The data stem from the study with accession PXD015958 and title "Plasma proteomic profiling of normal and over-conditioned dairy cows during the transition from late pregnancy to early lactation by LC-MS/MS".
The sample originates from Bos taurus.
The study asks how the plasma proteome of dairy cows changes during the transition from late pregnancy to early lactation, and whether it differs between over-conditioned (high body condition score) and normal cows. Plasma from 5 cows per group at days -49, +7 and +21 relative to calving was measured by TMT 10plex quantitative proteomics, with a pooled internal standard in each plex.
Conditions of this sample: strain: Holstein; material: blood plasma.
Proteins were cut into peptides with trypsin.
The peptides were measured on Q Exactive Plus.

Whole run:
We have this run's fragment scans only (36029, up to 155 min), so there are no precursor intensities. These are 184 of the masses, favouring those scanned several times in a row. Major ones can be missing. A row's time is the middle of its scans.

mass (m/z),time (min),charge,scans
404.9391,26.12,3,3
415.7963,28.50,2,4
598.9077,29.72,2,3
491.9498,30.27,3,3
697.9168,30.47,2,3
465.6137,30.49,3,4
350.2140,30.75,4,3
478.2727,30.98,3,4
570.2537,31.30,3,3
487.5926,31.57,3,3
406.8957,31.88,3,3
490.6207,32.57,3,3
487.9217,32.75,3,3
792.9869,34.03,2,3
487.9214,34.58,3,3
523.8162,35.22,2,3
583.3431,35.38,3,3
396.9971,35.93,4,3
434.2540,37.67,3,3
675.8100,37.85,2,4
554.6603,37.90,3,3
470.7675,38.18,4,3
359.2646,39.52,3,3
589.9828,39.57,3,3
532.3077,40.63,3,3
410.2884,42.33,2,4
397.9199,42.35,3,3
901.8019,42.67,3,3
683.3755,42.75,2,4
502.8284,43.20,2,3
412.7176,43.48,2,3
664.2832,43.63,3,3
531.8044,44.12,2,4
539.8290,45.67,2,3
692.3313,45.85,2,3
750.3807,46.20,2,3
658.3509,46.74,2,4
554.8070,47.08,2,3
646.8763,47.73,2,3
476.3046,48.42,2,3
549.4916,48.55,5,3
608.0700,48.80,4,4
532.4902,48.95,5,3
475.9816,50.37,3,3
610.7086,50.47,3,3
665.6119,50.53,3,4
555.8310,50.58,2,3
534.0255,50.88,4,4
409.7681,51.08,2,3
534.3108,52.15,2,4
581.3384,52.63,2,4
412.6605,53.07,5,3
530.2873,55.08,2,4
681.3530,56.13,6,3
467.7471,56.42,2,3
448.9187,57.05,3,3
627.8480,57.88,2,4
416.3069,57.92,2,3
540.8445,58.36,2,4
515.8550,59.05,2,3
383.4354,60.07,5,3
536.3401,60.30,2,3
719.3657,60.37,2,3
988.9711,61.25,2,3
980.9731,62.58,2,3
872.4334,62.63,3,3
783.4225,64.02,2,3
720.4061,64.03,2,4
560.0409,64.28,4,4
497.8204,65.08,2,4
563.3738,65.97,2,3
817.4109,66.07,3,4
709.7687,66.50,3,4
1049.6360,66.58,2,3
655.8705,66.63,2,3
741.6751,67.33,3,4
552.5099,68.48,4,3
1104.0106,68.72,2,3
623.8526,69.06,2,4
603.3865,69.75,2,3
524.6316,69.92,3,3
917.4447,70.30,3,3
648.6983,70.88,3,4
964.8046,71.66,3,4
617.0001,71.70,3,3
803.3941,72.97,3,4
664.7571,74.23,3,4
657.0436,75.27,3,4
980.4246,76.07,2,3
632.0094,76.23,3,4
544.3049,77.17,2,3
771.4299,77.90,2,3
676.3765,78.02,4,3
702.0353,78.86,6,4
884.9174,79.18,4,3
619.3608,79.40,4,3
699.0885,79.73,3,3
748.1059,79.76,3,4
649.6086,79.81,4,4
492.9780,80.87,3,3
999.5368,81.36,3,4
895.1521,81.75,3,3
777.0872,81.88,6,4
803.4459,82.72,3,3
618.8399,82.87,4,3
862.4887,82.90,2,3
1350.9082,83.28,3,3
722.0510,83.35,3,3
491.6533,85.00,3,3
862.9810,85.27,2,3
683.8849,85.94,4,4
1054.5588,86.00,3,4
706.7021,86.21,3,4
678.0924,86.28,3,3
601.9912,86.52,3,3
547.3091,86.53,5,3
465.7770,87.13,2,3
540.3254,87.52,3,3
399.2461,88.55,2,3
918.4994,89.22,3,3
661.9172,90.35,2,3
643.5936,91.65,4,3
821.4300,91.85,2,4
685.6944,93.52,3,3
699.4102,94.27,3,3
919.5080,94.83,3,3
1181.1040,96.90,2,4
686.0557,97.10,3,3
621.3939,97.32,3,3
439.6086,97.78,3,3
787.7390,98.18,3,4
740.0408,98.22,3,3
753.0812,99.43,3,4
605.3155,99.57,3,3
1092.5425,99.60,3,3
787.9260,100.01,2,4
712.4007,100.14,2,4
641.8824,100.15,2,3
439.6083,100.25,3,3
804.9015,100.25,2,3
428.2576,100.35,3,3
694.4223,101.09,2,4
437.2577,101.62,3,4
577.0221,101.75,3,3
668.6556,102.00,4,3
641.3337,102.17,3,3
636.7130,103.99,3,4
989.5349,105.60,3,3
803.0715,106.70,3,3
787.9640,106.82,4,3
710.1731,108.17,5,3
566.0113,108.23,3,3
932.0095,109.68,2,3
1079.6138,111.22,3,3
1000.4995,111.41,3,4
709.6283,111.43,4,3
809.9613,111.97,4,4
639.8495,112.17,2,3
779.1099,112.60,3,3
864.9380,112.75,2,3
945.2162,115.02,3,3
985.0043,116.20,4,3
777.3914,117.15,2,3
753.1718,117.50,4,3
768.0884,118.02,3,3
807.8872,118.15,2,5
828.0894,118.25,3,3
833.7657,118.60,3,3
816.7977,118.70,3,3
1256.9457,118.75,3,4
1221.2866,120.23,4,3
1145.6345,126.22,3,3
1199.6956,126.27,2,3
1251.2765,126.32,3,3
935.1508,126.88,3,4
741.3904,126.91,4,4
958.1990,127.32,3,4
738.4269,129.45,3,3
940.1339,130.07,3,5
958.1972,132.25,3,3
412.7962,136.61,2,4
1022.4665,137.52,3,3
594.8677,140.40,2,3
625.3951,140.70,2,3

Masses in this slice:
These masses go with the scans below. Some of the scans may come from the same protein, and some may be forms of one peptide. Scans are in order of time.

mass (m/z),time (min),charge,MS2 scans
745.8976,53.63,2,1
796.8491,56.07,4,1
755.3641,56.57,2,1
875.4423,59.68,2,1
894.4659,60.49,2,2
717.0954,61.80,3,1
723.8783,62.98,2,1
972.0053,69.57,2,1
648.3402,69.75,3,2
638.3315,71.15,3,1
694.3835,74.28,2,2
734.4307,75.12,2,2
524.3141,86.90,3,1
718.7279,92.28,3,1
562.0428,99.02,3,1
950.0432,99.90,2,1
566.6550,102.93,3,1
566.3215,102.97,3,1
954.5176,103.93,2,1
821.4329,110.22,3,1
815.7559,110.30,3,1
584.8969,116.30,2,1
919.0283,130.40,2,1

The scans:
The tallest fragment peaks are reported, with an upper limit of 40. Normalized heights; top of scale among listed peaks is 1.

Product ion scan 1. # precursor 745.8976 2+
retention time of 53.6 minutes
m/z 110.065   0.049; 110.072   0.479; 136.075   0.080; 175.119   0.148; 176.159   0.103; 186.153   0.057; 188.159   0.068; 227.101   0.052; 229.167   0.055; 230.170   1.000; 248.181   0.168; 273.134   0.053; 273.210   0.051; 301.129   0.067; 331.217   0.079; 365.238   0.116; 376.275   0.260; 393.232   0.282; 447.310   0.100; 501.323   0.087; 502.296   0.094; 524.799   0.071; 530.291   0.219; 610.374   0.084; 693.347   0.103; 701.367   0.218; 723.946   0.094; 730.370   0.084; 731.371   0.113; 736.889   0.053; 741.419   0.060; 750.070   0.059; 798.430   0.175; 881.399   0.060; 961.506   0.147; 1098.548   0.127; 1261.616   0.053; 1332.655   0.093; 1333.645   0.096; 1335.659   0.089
Sequences that fit:
- (+229.16)-YHYGMYAK(+229.16) (0.99)
Peak identities: cleaved tag (230.170), Imm-H (110.072), b1 (393.232), y1 (376.275), b2 (530.291), y5 (798.430), y6 (961.506), y7 (1098.548), a1 (365.238), b3 (693.347), y2 (447.310), a2 (502.296), y3 (610.374), Imm-Y (136.075), int(HY) (301.129), y4 (741.419), int(HY-CO) (273.134), precursor-H2O^2 (736.889)

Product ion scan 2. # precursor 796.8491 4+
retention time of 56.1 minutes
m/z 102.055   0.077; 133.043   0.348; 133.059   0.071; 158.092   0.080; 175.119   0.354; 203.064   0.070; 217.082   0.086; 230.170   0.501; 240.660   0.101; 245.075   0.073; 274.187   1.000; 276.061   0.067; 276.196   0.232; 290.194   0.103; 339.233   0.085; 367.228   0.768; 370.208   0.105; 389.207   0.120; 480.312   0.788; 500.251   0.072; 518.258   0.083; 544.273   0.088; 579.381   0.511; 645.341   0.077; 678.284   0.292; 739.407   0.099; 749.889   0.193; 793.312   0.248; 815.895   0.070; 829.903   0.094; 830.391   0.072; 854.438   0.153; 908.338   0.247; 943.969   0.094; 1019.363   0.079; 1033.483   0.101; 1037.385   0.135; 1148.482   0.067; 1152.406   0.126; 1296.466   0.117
Sequences that fit:
- (+229.16)-HLVC(+57.02)N(+0.98)GDK(+229.16)DC(+57.02)LDGSDEDDC(+57.02)EDVR selected as M+2 (0.90)
Peak identities: y2 (274.187), b2 (480.312), b1 (367.228), b3 (579.381), cleaved tag (230.170), y1 (175.119), Imm-C(cam) (133.043), y5 (678.284), y6 (793.312), y7 (908.338), b9^2 (749.889), b5 (854.438), y8 (1037.385), y9 (1152.406), y11 (1296.466), b4^2 (370.208), b3^2 (290.194), b2^2 (240.660), b4 (739.407), b10^2 (829.903), int(DE-CO) (217.082), a1 (339.233), y4 (518.258), y1-NH3 (158.092), y8-H2O (1019.363), Imm-E (102.055), int(N(+0.98)GDK(+229.16)) (645.341), int(DE) (245.075), int(SD) (203.064)

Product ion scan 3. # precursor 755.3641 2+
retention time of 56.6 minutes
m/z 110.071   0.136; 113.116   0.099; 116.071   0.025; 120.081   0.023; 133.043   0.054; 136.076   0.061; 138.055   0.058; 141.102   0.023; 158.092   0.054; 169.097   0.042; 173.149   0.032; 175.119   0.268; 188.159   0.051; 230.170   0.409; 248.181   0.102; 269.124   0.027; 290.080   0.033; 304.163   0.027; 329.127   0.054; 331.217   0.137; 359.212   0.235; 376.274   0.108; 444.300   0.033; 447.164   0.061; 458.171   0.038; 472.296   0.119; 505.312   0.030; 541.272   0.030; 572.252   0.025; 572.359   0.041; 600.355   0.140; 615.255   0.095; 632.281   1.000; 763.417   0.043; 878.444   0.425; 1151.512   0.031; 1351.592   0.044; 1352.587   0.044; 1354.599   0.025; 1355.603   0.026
Sequences that fit:
- (+229.16)-ELQYDPAC(+57.02)ER (0.99)
Peak identities: y5 (632.281), b5 (878.444), cleaved tag (230.170), y1 (175.119), b1 (359.212), b3 (600.355), a1 (331.217), b2 (472.296), y5-NH3 (615.255), y3-NH3 (447.164), Imm-Y (136.076), int(PAC(+57.02)) (329.127), y1-NH3 (158.092), Imm-C(cam) (133.043), b4 (763.417), int(PA) (169.097), a3 (572.359), int(PAC(+57.02)E) (458.171), int(C(+57.02)E) (290.080), a2 (444.300), y9 (1151.512), y2 (304.163), int(PA-CO) (141.102)

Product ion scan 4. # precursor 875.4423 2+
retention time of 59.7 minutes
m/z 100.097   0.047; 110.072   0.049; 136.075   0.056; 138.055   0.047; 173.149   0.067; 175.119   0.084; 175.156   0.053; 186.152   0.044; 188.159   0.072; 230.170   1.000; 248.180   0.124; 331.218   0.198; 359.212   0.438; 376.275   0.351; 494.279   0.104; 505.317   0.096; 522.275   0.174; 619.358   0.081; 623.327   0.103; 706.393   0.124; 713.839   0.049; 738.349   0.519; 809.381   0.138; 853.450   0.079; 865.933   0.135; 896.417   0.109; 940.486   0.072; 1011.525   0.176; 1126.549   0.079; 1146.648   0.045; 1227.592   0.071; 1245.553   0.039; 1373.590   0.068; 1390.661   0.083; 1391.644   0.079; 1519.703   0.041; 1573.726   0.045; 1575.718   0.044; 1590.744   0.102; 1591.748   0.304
Sequences that fit: no confident match

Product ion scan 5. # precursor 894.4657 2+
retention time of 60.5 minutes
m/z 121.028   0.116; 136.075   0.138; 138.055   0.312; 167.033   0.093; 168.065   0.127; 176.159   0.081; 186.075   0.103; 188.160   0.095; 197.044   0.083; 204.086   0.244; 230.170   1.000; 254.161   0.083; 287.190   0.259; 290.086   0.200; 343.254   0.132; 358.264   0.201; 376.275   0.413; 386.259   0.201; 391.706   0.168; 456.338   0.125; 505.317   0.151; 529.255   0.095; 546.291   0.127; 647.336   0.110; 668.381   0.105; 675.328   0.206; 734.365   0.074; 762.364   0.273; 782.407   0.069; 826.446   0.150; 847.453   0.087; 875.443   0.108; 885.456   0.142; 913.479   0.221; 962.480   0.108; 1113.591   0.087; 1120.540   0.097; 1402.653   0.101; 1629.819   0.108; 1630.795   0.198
Sequences that fit:
- (+229.16)-GVC(+57.02)ESISGTYEK(+229.16) (0.99)
Peak identities: cleaved tag (230.170), y1 (376.275), b5 (762.364), b1 (287.190), y6 (913.479), b4 (675.328), b2 (386.259), a2 (358.264), y2 (505.317), y5 (826.446), precursor-H2O^2 (885.456), Imm-Y (136.075), b3 (546.291), a4 (647.336), b7 (962.480), b6 (875.443), y3 (668.381), y10 (1402.653), b9 (1120.540), y8 (1113.591), a6 (847.453), a5 (734.365)

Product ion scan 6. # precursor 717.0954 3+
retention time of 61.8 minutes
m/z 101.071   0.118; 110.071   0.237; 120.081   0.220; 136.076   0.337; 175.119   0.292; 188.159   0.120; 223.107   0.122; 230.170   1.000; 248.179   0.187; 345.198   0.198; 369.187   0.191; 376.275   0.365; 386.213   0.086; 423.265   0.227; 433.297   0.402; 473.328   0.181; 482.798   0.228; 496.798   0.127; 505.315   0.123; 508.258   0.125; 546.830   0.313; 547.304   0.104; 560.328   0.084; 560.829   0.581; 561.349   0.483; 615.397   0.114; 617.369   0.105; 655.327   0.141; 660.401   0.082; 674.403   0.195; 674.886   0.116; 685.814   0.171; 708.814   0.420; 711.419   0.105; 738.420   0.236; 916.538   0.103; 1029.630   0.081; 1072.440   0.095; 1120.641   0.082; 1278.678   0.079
Sequences that fit:
- (+229.16)-K(+229.16)GSNFQLNQLQGK(+229.16) (0.99)
Peak identities: cleaved tag (230.170), b6^2 (560.829), y3 (561.349), y2 (433.297), y1 (376.275), b9^2 (738.420), b4^2 (423.265), Imm-F (120.081), b5^2 (496.798), Imm-Q (101.071), b7^2 (617.369), precursor-NH3^3 (711.419), y6 (916.538), b6 (1120.641), y7 (1029.630)

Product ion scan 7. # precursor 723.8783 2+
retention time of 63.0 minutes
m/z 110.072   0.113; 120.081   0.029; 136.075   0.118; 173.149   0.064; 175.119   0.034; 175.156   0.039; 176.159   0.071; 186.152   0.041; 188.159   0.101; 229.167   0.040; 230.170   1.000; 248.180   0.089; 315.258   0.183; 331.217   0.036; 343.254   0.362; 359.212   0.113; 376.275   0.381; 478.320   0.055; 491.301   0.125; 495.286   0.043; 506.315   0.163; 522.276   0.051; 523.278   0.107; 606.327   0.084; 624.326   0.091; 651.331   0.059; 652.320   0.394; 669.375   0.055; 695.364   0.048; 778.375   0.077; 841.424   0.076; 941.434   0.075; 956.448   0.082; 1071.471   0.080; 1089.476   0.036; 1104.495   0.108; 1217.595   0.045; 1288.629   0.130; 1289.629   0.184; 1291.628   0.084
Sequences that fit:
- (+229.16)-LYYGDDDK(+229.16) (0.99)
Peak identities: cleaved tag (230.170), y1 (376.275), b1 (343.254), a1 (315.258), b2 (506.315), y2 (491.301), Imm-Y (136.075), y7 (1104.495), y3 (606.327), b6 (956.448), b7 (1071.471), y5 (778.375), b5 (841.424), y6 (941.434), a2 (478.320), b3 (669.375)

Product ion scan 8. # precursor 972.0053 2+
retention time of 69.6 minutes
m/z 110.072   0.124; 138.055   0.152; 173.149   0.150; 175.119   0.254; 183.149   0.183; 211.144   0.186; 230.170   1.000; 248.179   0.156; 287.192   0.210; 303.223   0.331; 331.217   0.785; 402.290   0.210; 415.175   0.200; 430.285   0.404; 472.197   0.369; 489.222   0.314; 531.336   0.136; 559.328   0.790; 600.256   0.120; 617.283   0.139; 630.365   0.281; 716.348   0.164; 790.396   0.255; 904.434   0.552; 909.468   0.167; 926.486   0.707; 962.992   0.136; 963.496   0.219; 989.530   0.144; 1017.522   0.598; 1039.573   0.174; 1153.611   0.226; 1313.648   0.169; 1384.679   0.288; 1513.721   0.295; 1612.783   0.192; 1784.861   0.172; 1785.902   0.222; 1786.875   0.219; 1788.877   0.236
Sequences that fit:
- (+229.16)-TVEAC(+57.02)NLPIVQGPC(+57.02)R (0.99)
Peak identities: cleaved tag (230.170), b3 (559.328), b1 (331.217), y8 (926.486), b7 (1017.522), b6 (904.434), b2 (430.285), y4-NH3 (472.197), a1 (303.223), y4 (489.222), y13 (1513.721), y12 (1384.679), b4 (630.365), b5 (790.396), y1 (175.119), y10 (1153.611), precursor-NH3^2 (963.496), a2 (402.290), y3-NH3 (415.175), y14 (1612.783), int(LP) (211.144), int(LP-CO) (183.149), y9 (1039.573), y11 (1313.648), y8-NH3 (909.468), y6 (716.348), a7 (989.530), y5 (617.283), precursor-H2O^2 (962.992), a3 (531.336), y5-NH3 (600.256)

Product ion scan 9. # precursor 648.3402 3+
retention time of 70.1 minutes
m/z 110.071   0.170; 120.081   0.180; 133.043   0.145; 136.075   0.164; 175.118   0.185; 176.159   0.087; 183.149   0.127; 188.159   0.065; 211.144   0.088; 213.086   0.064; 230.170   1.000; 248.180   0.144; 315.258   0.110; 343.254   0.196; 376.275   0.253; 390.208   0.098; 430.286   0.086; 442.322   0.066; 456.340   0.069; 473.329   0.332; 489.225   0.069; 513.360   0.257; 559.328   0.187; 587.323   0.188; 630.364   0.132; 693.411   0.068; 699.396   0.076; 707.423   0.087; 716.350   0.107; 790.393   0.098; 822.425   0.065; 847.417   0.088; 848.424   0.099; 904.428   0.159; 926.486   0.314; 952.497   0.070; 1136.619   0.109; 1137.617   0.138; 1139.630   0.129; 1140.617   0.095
The same neutral mass as scan 8, in a different charge state. The peaks in common include scan 8's b2, b3, b4, b5, y1, y4, y6 and y8.
Sequences that fit:
- (+229.16)-TVEAC(+57.02)NLPIVQGPC(+57.02)R (0.99)
Peak identities: cleaved tag (230.170), y8 (926.486), b3 (559.328), y1 (175.118), Imm-C(cam) (133.043), b4 (630.364), y6 (716.350), b5 (790.393), b2 (430.286), y4 (489.225)

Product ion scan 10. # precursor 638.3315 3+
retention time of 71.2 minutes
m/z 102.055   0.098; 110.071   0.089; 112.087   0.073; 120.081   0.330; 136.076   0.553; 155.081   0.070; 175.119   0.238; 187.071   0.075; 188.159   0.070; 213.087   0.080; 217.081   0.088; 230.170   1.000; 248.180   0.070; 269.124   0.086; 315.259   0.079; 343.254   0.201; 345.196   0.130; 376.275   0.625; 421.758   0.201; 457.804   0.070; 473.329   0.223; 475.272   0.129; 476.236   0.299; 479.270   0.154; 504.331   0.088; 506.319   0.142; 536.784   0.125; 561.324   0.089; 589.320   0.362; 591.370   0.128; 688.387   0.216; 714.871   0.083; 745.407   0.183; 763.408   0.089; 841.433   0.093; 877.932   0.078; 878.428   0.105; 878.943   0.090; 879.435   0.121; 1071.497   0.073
Compared with scan 7, this peptide measures about 466.23 Da heavier. The peaks in common include that scan's b1, b2 and b5.
Sequences that fit:
- (+229.16)-LYYGDDDK(+229.16)YFR (0.99)
Peak identities: cleaved tag (230.170), Imm-Y (136.076), Imm-F (120.081), y1 (175.119), y4^2 (421.758), b1 (343.254), y5^2 (479.270), b2 (506.319), y6^2 (536.784), b5 (841.433), b8^2 (714.871), a1 (315.259), Imm-R-NH3 (112.087)

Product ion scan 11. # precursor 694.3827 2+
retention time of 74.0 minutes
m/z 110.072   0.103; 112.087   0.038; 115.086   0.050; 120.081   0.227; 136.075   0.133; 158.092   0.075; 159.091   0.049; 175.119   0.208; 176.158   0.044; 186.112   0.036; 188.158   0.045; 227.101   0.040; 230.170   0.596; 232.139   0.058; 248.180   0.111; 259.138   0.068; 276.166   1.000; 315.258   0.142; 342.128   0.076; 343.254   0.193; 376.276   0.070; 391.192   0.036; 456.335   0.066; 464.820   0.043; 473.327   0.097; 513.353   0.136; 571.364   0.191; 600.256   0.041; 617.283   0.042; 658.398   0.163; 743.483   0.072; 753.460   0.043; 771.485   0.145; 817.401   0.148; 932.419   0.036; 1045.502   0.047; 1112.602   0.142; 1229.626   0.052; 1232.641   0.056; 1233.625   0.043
Sequences that fit:
- (+229.16)-LLDSLPEDTR (0.99)
Peak identities: y2 (276.166), cleaved tag (230.170), y1 (175.119), b1 (343.254), b3 (571.364), b4 (658.398), y7 (817.401), b5 (771.485), b8 (1112.602), a1 (315.258), int(PED) (342.128), y1-NH3 (158.092), a5 (743.483), y2-NH3 (259.138), b2 (456.335), y9 (1045.502), b5-H2O (753.460), y5 (617.283), y5-NH3 (600.256), int(PE) (227.101), Imm-R-NH3 (112.087), y3 (391.192), y8 (932.419)

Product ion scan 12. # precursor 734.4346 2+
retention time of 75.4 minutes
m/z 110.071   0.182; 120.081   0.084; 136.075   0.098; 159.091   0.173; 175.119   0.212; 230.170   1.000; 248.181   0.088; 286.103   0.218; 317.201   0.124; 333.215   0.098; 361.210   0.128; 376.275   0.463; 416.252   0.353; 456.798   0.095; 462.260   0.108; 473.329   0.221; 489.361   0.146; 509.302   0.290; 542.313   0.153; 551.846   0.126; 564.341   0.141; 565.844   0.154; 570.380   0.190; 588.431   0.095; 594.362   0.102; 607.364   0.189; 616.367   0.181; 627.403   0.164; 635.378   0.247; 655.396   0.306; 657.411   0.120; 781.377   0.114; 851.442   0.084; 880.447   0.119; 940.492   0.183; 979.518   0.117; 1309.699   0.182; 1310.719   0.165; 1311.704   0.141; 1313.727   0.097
Sequences that fit:
- (+229.16)-MTMSTVVLK(+229.16) (0.99)
Peak identities: cleaved tag (230.170), y1 (376.275), y2 (489.361), b1 (361.210), b6 (880.447), b7 (979.518), b5 (781.377), b2 (462.260), a1 (333.215), y3 (588.431)

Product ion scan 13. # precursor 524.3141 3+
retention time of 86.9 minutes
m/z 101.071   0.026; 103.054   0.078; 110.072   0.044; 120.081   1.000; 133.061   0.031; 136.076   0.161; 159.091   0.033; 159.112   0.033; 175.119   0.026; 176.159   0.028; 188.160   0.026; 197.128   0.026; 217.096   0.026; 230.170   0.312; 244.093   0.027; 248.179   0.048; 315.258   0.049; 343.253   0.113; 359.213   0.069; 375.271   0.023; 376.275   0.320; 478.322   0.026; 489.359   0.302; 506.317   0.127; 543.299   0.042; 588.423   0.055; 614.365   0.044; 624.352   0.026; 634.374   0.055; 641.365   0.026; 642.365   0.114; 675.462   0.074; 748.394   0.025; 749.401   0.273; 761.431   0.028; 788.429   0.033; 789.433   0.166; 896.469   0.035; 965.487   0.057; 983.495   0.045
Sequences that fit:
- (+229.16)-LYQDFSVLK(+229.16) (0.99)
Peak identities: Imm-F (120.081), y1 (376.275), cleaved tag (230.170), y2 (489.359), b4 (749.401), Imm-Y (136.076), b2 (506.317), b1 (343.253), y4 (675.462), b6-H2O (965.487), y3 (588.423), b3 (634.374), a1 (315.258), b6 (983.495), b5 (896.469), int(QD) (244.093), Imm-Q (101.071), a2 (478.322)

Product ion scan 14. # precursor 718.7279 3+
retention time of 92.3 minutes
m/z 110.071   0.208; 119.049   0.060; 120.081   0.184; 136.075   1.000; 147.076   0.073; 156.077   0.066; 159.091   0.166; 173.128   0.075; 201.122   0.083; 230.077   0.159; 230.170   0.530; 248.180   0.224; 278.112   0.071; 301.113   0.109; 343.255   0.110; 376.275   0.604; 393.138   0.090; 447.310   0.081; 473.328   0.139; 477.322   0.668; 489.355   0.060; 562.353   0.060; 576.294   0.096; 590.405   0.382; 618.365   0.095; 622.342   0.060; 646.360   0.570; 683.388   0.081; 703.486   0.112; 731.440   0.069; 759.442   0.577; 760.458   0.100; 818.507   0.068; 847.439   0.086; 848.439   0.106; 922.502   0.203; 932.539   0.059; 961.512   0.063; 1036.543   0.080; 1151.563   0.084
Sequences that fit:
- (+229.16)-ISSEIYNDANDLLTK(+229.16) (0.99)
Peak identities: Imm-Y (136.075), y2 (477.322), y1 (376.275), b5 (759.442), b4 (646.360), cleaved tag (230.170), y3 (590.405), b6 (922.502), int(ND) (230.077), y4 (703.486), b1 (343.255), int(NDA) (301.113), a4 (618.365), int(YND) (393.138), b8 (1151.563), b7 (1036.543), int(YN) (278.112), y5 (818.507)

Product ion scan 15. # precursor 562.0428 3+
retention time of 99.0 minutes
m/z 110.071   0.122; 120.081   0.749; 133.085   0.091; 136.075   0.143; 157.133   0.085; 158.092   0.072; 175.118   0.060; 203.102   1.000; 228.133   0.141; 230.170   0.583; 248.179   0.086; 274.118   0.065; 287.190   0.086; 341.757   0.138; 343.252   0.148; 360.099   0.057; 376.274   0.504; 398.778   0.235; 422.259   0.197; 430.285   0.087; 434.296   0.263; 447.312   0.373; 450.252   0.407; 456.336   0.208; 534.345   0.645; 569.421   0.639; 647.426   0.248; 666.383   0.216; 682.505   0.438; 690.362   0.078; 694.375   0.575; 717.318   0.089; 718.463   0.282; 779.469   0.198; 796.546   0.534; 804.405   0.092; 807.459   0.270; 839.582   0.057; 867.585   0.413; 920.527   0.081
Sequences that fit:
- (+229.16)-LILLNAVALSAK(+229.16) (0.99)
Peak identities: y3 (534.345), b3 (569.421), cleaved tag (230.170), b5 (796.546), y1 (376.274), b4 (682.505), b6 (867.585), y2 (447.312), y5 (718.463), y4 (647.426), b2 (456.336), b1 (343.252), int(LN) (228.133), y2-NH3 (430.285)

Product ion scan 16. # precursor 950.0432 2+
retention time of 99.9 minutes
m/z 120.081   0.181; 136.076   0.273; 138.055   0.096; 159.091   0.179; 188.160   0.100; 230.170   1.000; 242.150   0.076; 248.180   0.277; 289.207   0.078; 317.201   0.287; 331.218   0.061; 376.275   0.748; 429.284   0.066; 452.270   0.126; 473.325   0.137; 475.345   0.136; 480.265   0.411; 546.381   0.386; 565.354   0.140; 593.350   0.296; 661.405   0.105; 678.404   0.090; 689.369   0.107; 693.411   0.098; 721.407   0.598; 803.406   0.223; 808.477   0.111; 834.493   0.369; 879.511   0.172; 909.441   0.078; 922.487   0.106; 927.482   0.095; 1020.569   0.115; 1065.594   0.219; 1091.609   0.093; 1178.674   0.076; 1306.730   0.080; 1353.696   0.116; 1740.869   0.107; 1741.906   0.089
Sequences that fit:
- (+229.16)-SYIQLWAFDAVK(+229.16) (0.99)
Peak identities: cleaved tag (230.170), y1 (376.275), b4 (721.407), b2 (480.265), y3 (546.381), b5 (834.493), b3 (593.350), b1 (317.201), Imm-Y (136.076), y7 (1065.594), Imm-F (120.081), Imm-W (159.091), y6 (879.511), a3 (565.354), y2 (475.345), a2 (452.270), b9 (1353.696), b6 (1020.569), y5 (808.477), y4 (661.405), a4 (693.411), b7 (1091.609), y9 (1306.730), a1 (289.207), int(IQ) (242.150), y8 (1178.674)

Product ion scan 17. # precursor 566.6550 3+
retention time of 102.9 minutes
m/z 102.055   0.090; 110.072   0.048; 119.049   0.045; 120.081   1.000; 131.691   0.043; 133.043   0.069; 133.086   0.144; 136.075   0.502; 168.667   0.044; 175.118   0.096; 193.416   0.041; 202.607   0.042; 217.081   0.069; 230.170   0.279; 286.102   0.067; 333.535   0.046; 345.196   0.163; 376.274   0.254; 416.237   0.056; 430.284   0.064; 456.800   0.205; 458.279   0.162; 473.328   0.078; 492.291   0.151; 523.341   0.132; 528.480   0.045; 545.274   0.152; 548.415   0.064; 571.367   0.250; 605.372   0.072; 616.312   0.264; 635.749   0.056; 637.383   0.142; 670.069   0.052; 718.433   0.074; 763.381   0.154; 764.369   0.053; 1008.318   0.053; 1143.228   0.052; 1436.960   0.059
Sequences that fit:
- (+229.16)-DLLFTDSAIGFLR selected as M+1 (0.99)
Peak identities: Imm-F (120.081), cleaved tag (230.170), b3 (571.367), b1 (345.196), b2 (458.279), y4 (492.291), y1 (175.118), b4 (718.433), y5 (605.372), a2 (430.284)

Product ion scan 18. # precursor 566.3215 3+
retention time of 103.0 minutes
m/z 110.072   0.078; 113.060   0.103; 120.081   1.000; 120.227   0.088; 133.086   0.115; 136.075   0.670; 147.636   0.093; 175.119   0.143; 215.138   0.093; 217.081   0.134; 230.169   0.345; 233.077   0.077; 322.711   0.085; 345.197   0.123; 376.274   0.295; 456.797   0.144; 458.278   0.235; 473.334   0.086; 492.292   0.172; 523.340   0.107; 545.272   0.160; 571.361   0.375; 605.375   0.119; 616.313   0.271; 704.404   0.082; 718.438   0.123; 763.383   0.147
Sequences that fit:
- (+229.16)-DLLFTDSAIGFLR (0.99)
Peak identities: Imm-F (120.081), b3 (571.361), cleaved tag (230.169), b2 (458.278), y4 (492.292), y1 (175.119), int(TD) (217.081), b1 (345.197), b4 (718.438), y5 (605.375)

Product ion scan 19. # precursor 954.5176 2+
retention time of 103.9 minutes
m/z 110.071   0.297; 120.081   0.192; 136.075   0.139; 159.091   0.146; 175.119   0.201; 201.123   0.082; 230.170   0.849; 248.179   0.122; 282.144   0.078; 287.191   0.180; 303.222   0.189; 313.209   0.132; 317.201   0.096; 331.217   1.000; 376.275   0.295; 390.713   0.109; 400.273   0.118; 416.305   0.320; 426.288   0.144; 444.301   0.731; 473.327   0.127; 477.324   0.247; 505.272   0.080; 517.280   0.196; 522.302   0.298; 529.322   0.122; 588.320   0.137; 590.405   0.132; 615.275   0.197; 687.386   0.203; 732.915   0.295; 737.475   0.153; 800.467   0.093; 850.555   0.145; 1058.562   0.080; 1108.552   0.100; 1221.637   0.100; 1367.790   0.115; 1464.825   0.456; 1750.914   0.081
Sequences that fit:
- (+229.16)-SAEAVLGEALTDFSLR (0.90)
Peak identities: cleaved tag (230.170), y4 (522.302), b5 (687.386), y1 (175.119), b3 (517.280), Imm-F (120.081), b4 (588.320), y11 (1221.637), y10 (1108.552), b1 (317.201), b6 (800.467), y4-NH3 (505.272)

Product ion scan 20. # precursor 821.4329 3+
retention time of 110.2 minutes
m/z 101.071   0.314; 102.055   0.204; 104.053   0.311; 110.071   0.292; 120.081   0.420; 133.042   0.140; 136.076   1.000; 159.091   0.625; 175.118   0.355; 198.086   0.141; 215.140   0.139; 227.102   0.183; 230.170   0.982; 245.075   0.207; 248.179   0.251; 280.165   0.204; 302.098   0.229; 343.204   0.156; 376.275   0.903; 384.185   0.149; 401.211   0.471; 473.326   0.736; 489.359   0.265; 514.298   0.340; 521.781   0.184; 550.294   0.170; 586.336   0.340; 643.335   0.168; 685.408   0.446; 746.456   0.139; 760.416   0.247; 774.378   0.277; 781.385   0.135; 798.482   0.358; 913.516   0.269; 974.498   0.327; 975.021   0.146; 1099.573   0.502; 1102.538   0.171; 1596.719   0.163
Sequences that fit:
- (+229.16)-ENIVLDEGM(+15.99)LQSLMELPER selected as M+1 (0.90)
Peak identities: cleaved tag (230.170), b8 (1099.573), y3 (401.211), b4 (685.408), b5 (798.482), y1 (175.118), y4 (514.298), b3 (586.336), y8 (974.498), Imm-Q (101.071), Imm-M (104.053), y6 (774.378), b6 (913.516), int(DEG) (302.098), Imm-E (102.055), y9 (1102.538), y5 (643.335), y3-NH3 (384.185)

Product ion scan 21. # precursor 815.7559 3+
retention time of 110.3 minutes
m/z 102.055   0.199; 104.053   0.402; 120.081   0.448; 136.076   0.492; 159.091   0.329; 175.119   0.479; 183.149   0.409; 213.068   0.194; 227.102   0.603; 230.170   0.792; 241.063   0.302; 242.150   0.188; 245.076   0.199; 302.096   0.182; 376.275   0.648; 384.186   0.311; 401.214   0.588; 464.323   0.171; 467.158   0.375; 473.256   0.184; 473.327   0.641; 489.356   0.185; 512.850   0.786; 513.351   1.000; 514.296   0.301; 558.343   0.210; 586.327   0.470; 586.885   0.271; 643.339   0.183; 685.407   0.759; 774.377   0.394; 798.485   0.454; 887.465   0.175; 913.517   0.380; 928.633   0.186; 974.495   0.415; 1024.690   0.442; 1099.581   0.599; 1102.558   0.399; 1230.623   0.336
Sequences that fit:
- (+229.16)-ENIVLDEGMLQSLMELPER (0.99)
Peak identities: cleaved tag (230.170), b4 (685.407), int(PE) (227.102), b8 (1099.581), y3 (401.214), y1 (175.119), b5 (798.485), y8 (974.495), Imm-M (104.053), y9 (1102.558), y6 (774.377), b6 (913.517), b9 (1230.623), y3-NH3 (384.186), y4 (514.296), a3 (558.343), Imm-E (102.055), int(DE) (245.076), int(LQ) (242.150), b2 (473.256), y5 (643.339), int(DEG) (302.096), y7 (887.465)

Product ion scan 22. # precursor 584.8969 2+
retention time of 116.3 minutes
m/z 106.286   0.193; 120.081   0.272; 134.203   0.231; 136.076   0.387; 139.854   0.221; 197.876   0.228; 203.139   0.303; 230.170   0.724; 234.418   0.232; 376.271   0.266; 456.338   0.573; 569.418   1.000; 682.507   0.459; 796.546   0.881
Against scan 15, this peptide measures about 515.33 Da lighter. Recurring here: scan 15's b2, b3, b4 and b5. Shifted by that mass: scan 15's y5 to 203.139 (y2 here).
Sequences that fit:
- (+229.16)-LILLNAVAL (0.99)
Peak identities: b3 (569.418), b5 (796.546), cleaved tag (230.170), b2 (456.338), b4 (682.507), y2 (203.139)

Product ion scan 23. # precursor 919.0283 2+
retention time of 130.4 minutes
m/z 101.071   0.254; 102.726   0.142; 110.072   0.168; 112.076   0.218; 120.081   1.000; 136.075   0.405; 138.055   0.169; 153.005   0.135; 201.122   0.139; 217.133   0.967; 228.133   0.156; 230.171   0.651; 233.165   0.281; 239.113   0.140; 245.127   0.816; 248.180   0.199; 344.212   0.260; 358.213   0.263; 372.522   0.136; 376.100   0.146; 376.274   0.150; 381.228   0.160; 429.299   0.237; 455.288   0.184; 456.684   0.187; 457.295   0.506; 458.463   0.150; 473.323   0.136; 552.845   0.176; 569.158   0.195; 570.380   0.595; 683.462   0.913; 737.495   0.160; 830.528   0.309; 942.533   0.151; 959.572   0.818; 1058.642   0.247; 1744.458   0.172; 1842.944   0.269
Sequences that fit:
- (+229.16)-NLLLFEVQQPFLF (0.99)
Peak identities: Imm-F (120.081), int(PF-CO) (217.133), b4 (683.462), b6 (959.572), int(PF) (245.127), cleaved tag (230.171), b3 (570.380), b2 (457.295), b5 (830.528), int(PFL) (358.213), b1 (344.212), Imm-Q (101.071), b7 (1058.642), a2 (429.299), int(VQ) (228.133)

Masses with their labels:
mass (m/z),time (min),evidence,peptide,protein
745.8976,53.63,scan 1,(+229.16)-YHYGMYAK(+229.16),C8A
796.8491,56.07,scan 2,(+229.16)-HLVC(+57.02)N(+0.98)GDK(+229.16)DC(+57.02)LDGSDEDDC(+57.02)EDVR selected as M+2,C8A
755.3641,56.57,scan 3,(+229.16)-ELQYDPAC(+57.02)ER,C8A
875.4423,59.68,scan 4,not assigned,-
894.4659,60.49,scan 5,(+229.16)-GVC(+57.02)ESISGTYEK(+229.16),AMBP
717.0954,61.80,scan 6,(+229.16)-K(+229.16)GSNFQLNQLQGK(+229.16),INHCA
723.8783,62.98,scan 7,(+229.16)-LYYGDDDK(+229.16),C8A
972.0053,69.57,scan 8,(+229.16)-TVEAC(+57.02)NLPIVQGPC(+57.02)R,AMBP
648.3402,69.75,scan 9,(+229.16)-TVEAC(+57.02)NLPIVQGPC(+57.02)R,AMBP
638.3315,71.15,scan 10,(+229.16)-LYYGDDDK(+229.16)YFR,C8A
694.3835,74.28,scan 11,(+229.16)-LLDSLPEDTR,Factor XIIa inhibitor (P50448)
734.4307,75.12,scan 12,(+229.16)-MTMSTVVLK(+229.16),a variant or close relative of AMBP
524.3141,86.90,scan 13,(+229.16)-LYQDFSVLK(+229.16),Factor XIIa inhibitor (P50448)
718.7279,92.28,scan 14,(+229.16)-ISSEIYNDANDLLTK(+229.16),C8A
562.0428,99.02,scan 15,(+229.16)-LILLNAVALSAK(+229.16),Factor XIIa inhibitor (P50448)
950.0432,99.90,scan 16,(+229.16)-SYIQLWAFDAVK(+229.16),AMBP
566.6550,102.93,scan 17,(+229.16)-DLLFTDSAIGFLR selected as M+1,a variant or close relative of INHCA
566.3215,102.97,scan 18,(+229.16)-DLLFTDSAIGFLR,a variant or close relative of INHCA
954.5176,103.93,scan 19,(+229.16)-SAEAVLGEALTDFSLR,Factor XIIa inhibitor (P50448)
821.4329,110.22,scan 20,(+229.16)-ENIVLDEGM(+15.99)LQSLMELPER selected as M+1,C8A
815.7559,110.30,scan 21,(+229.16)-ENIVLDEGMLQSLMELPER,C8A
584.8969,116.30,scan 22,(+229.16)-LILLNAVAL,Factor XIIa inhibitor (P50448)
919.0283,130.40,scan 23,(+229.16)-NLLLFEVQQPFLF,Factor XIIa inhibitor (P50448)

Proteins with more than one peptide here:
- Scans 1, 2, 3, 7, 10, 14, 20 and 21: 7 peptides of Complement C8 alpha chain (C8A, F1MX87). These scans cover residues 115-137, 190-210, 228-242 and 309-335 of its 589 residues.
- Scans 5, 8, 9, 12 and 16: 4 peptides of Protein AMBP (AMBP, P00978) or of its close relatives.
- Scans 6, 17 and 18: 2 peptides of Inhibitor of carbonic anhydrase (INHCA, A0A3Q1MUV9) or of its close relatives.
- Scans 11, 13, 15, 19, 22 and 23: 6 peptides of Factor XIIa inhibitor (P50448). These scans cover residues 111-135, 251-272 and 435-447 of its 468 residues.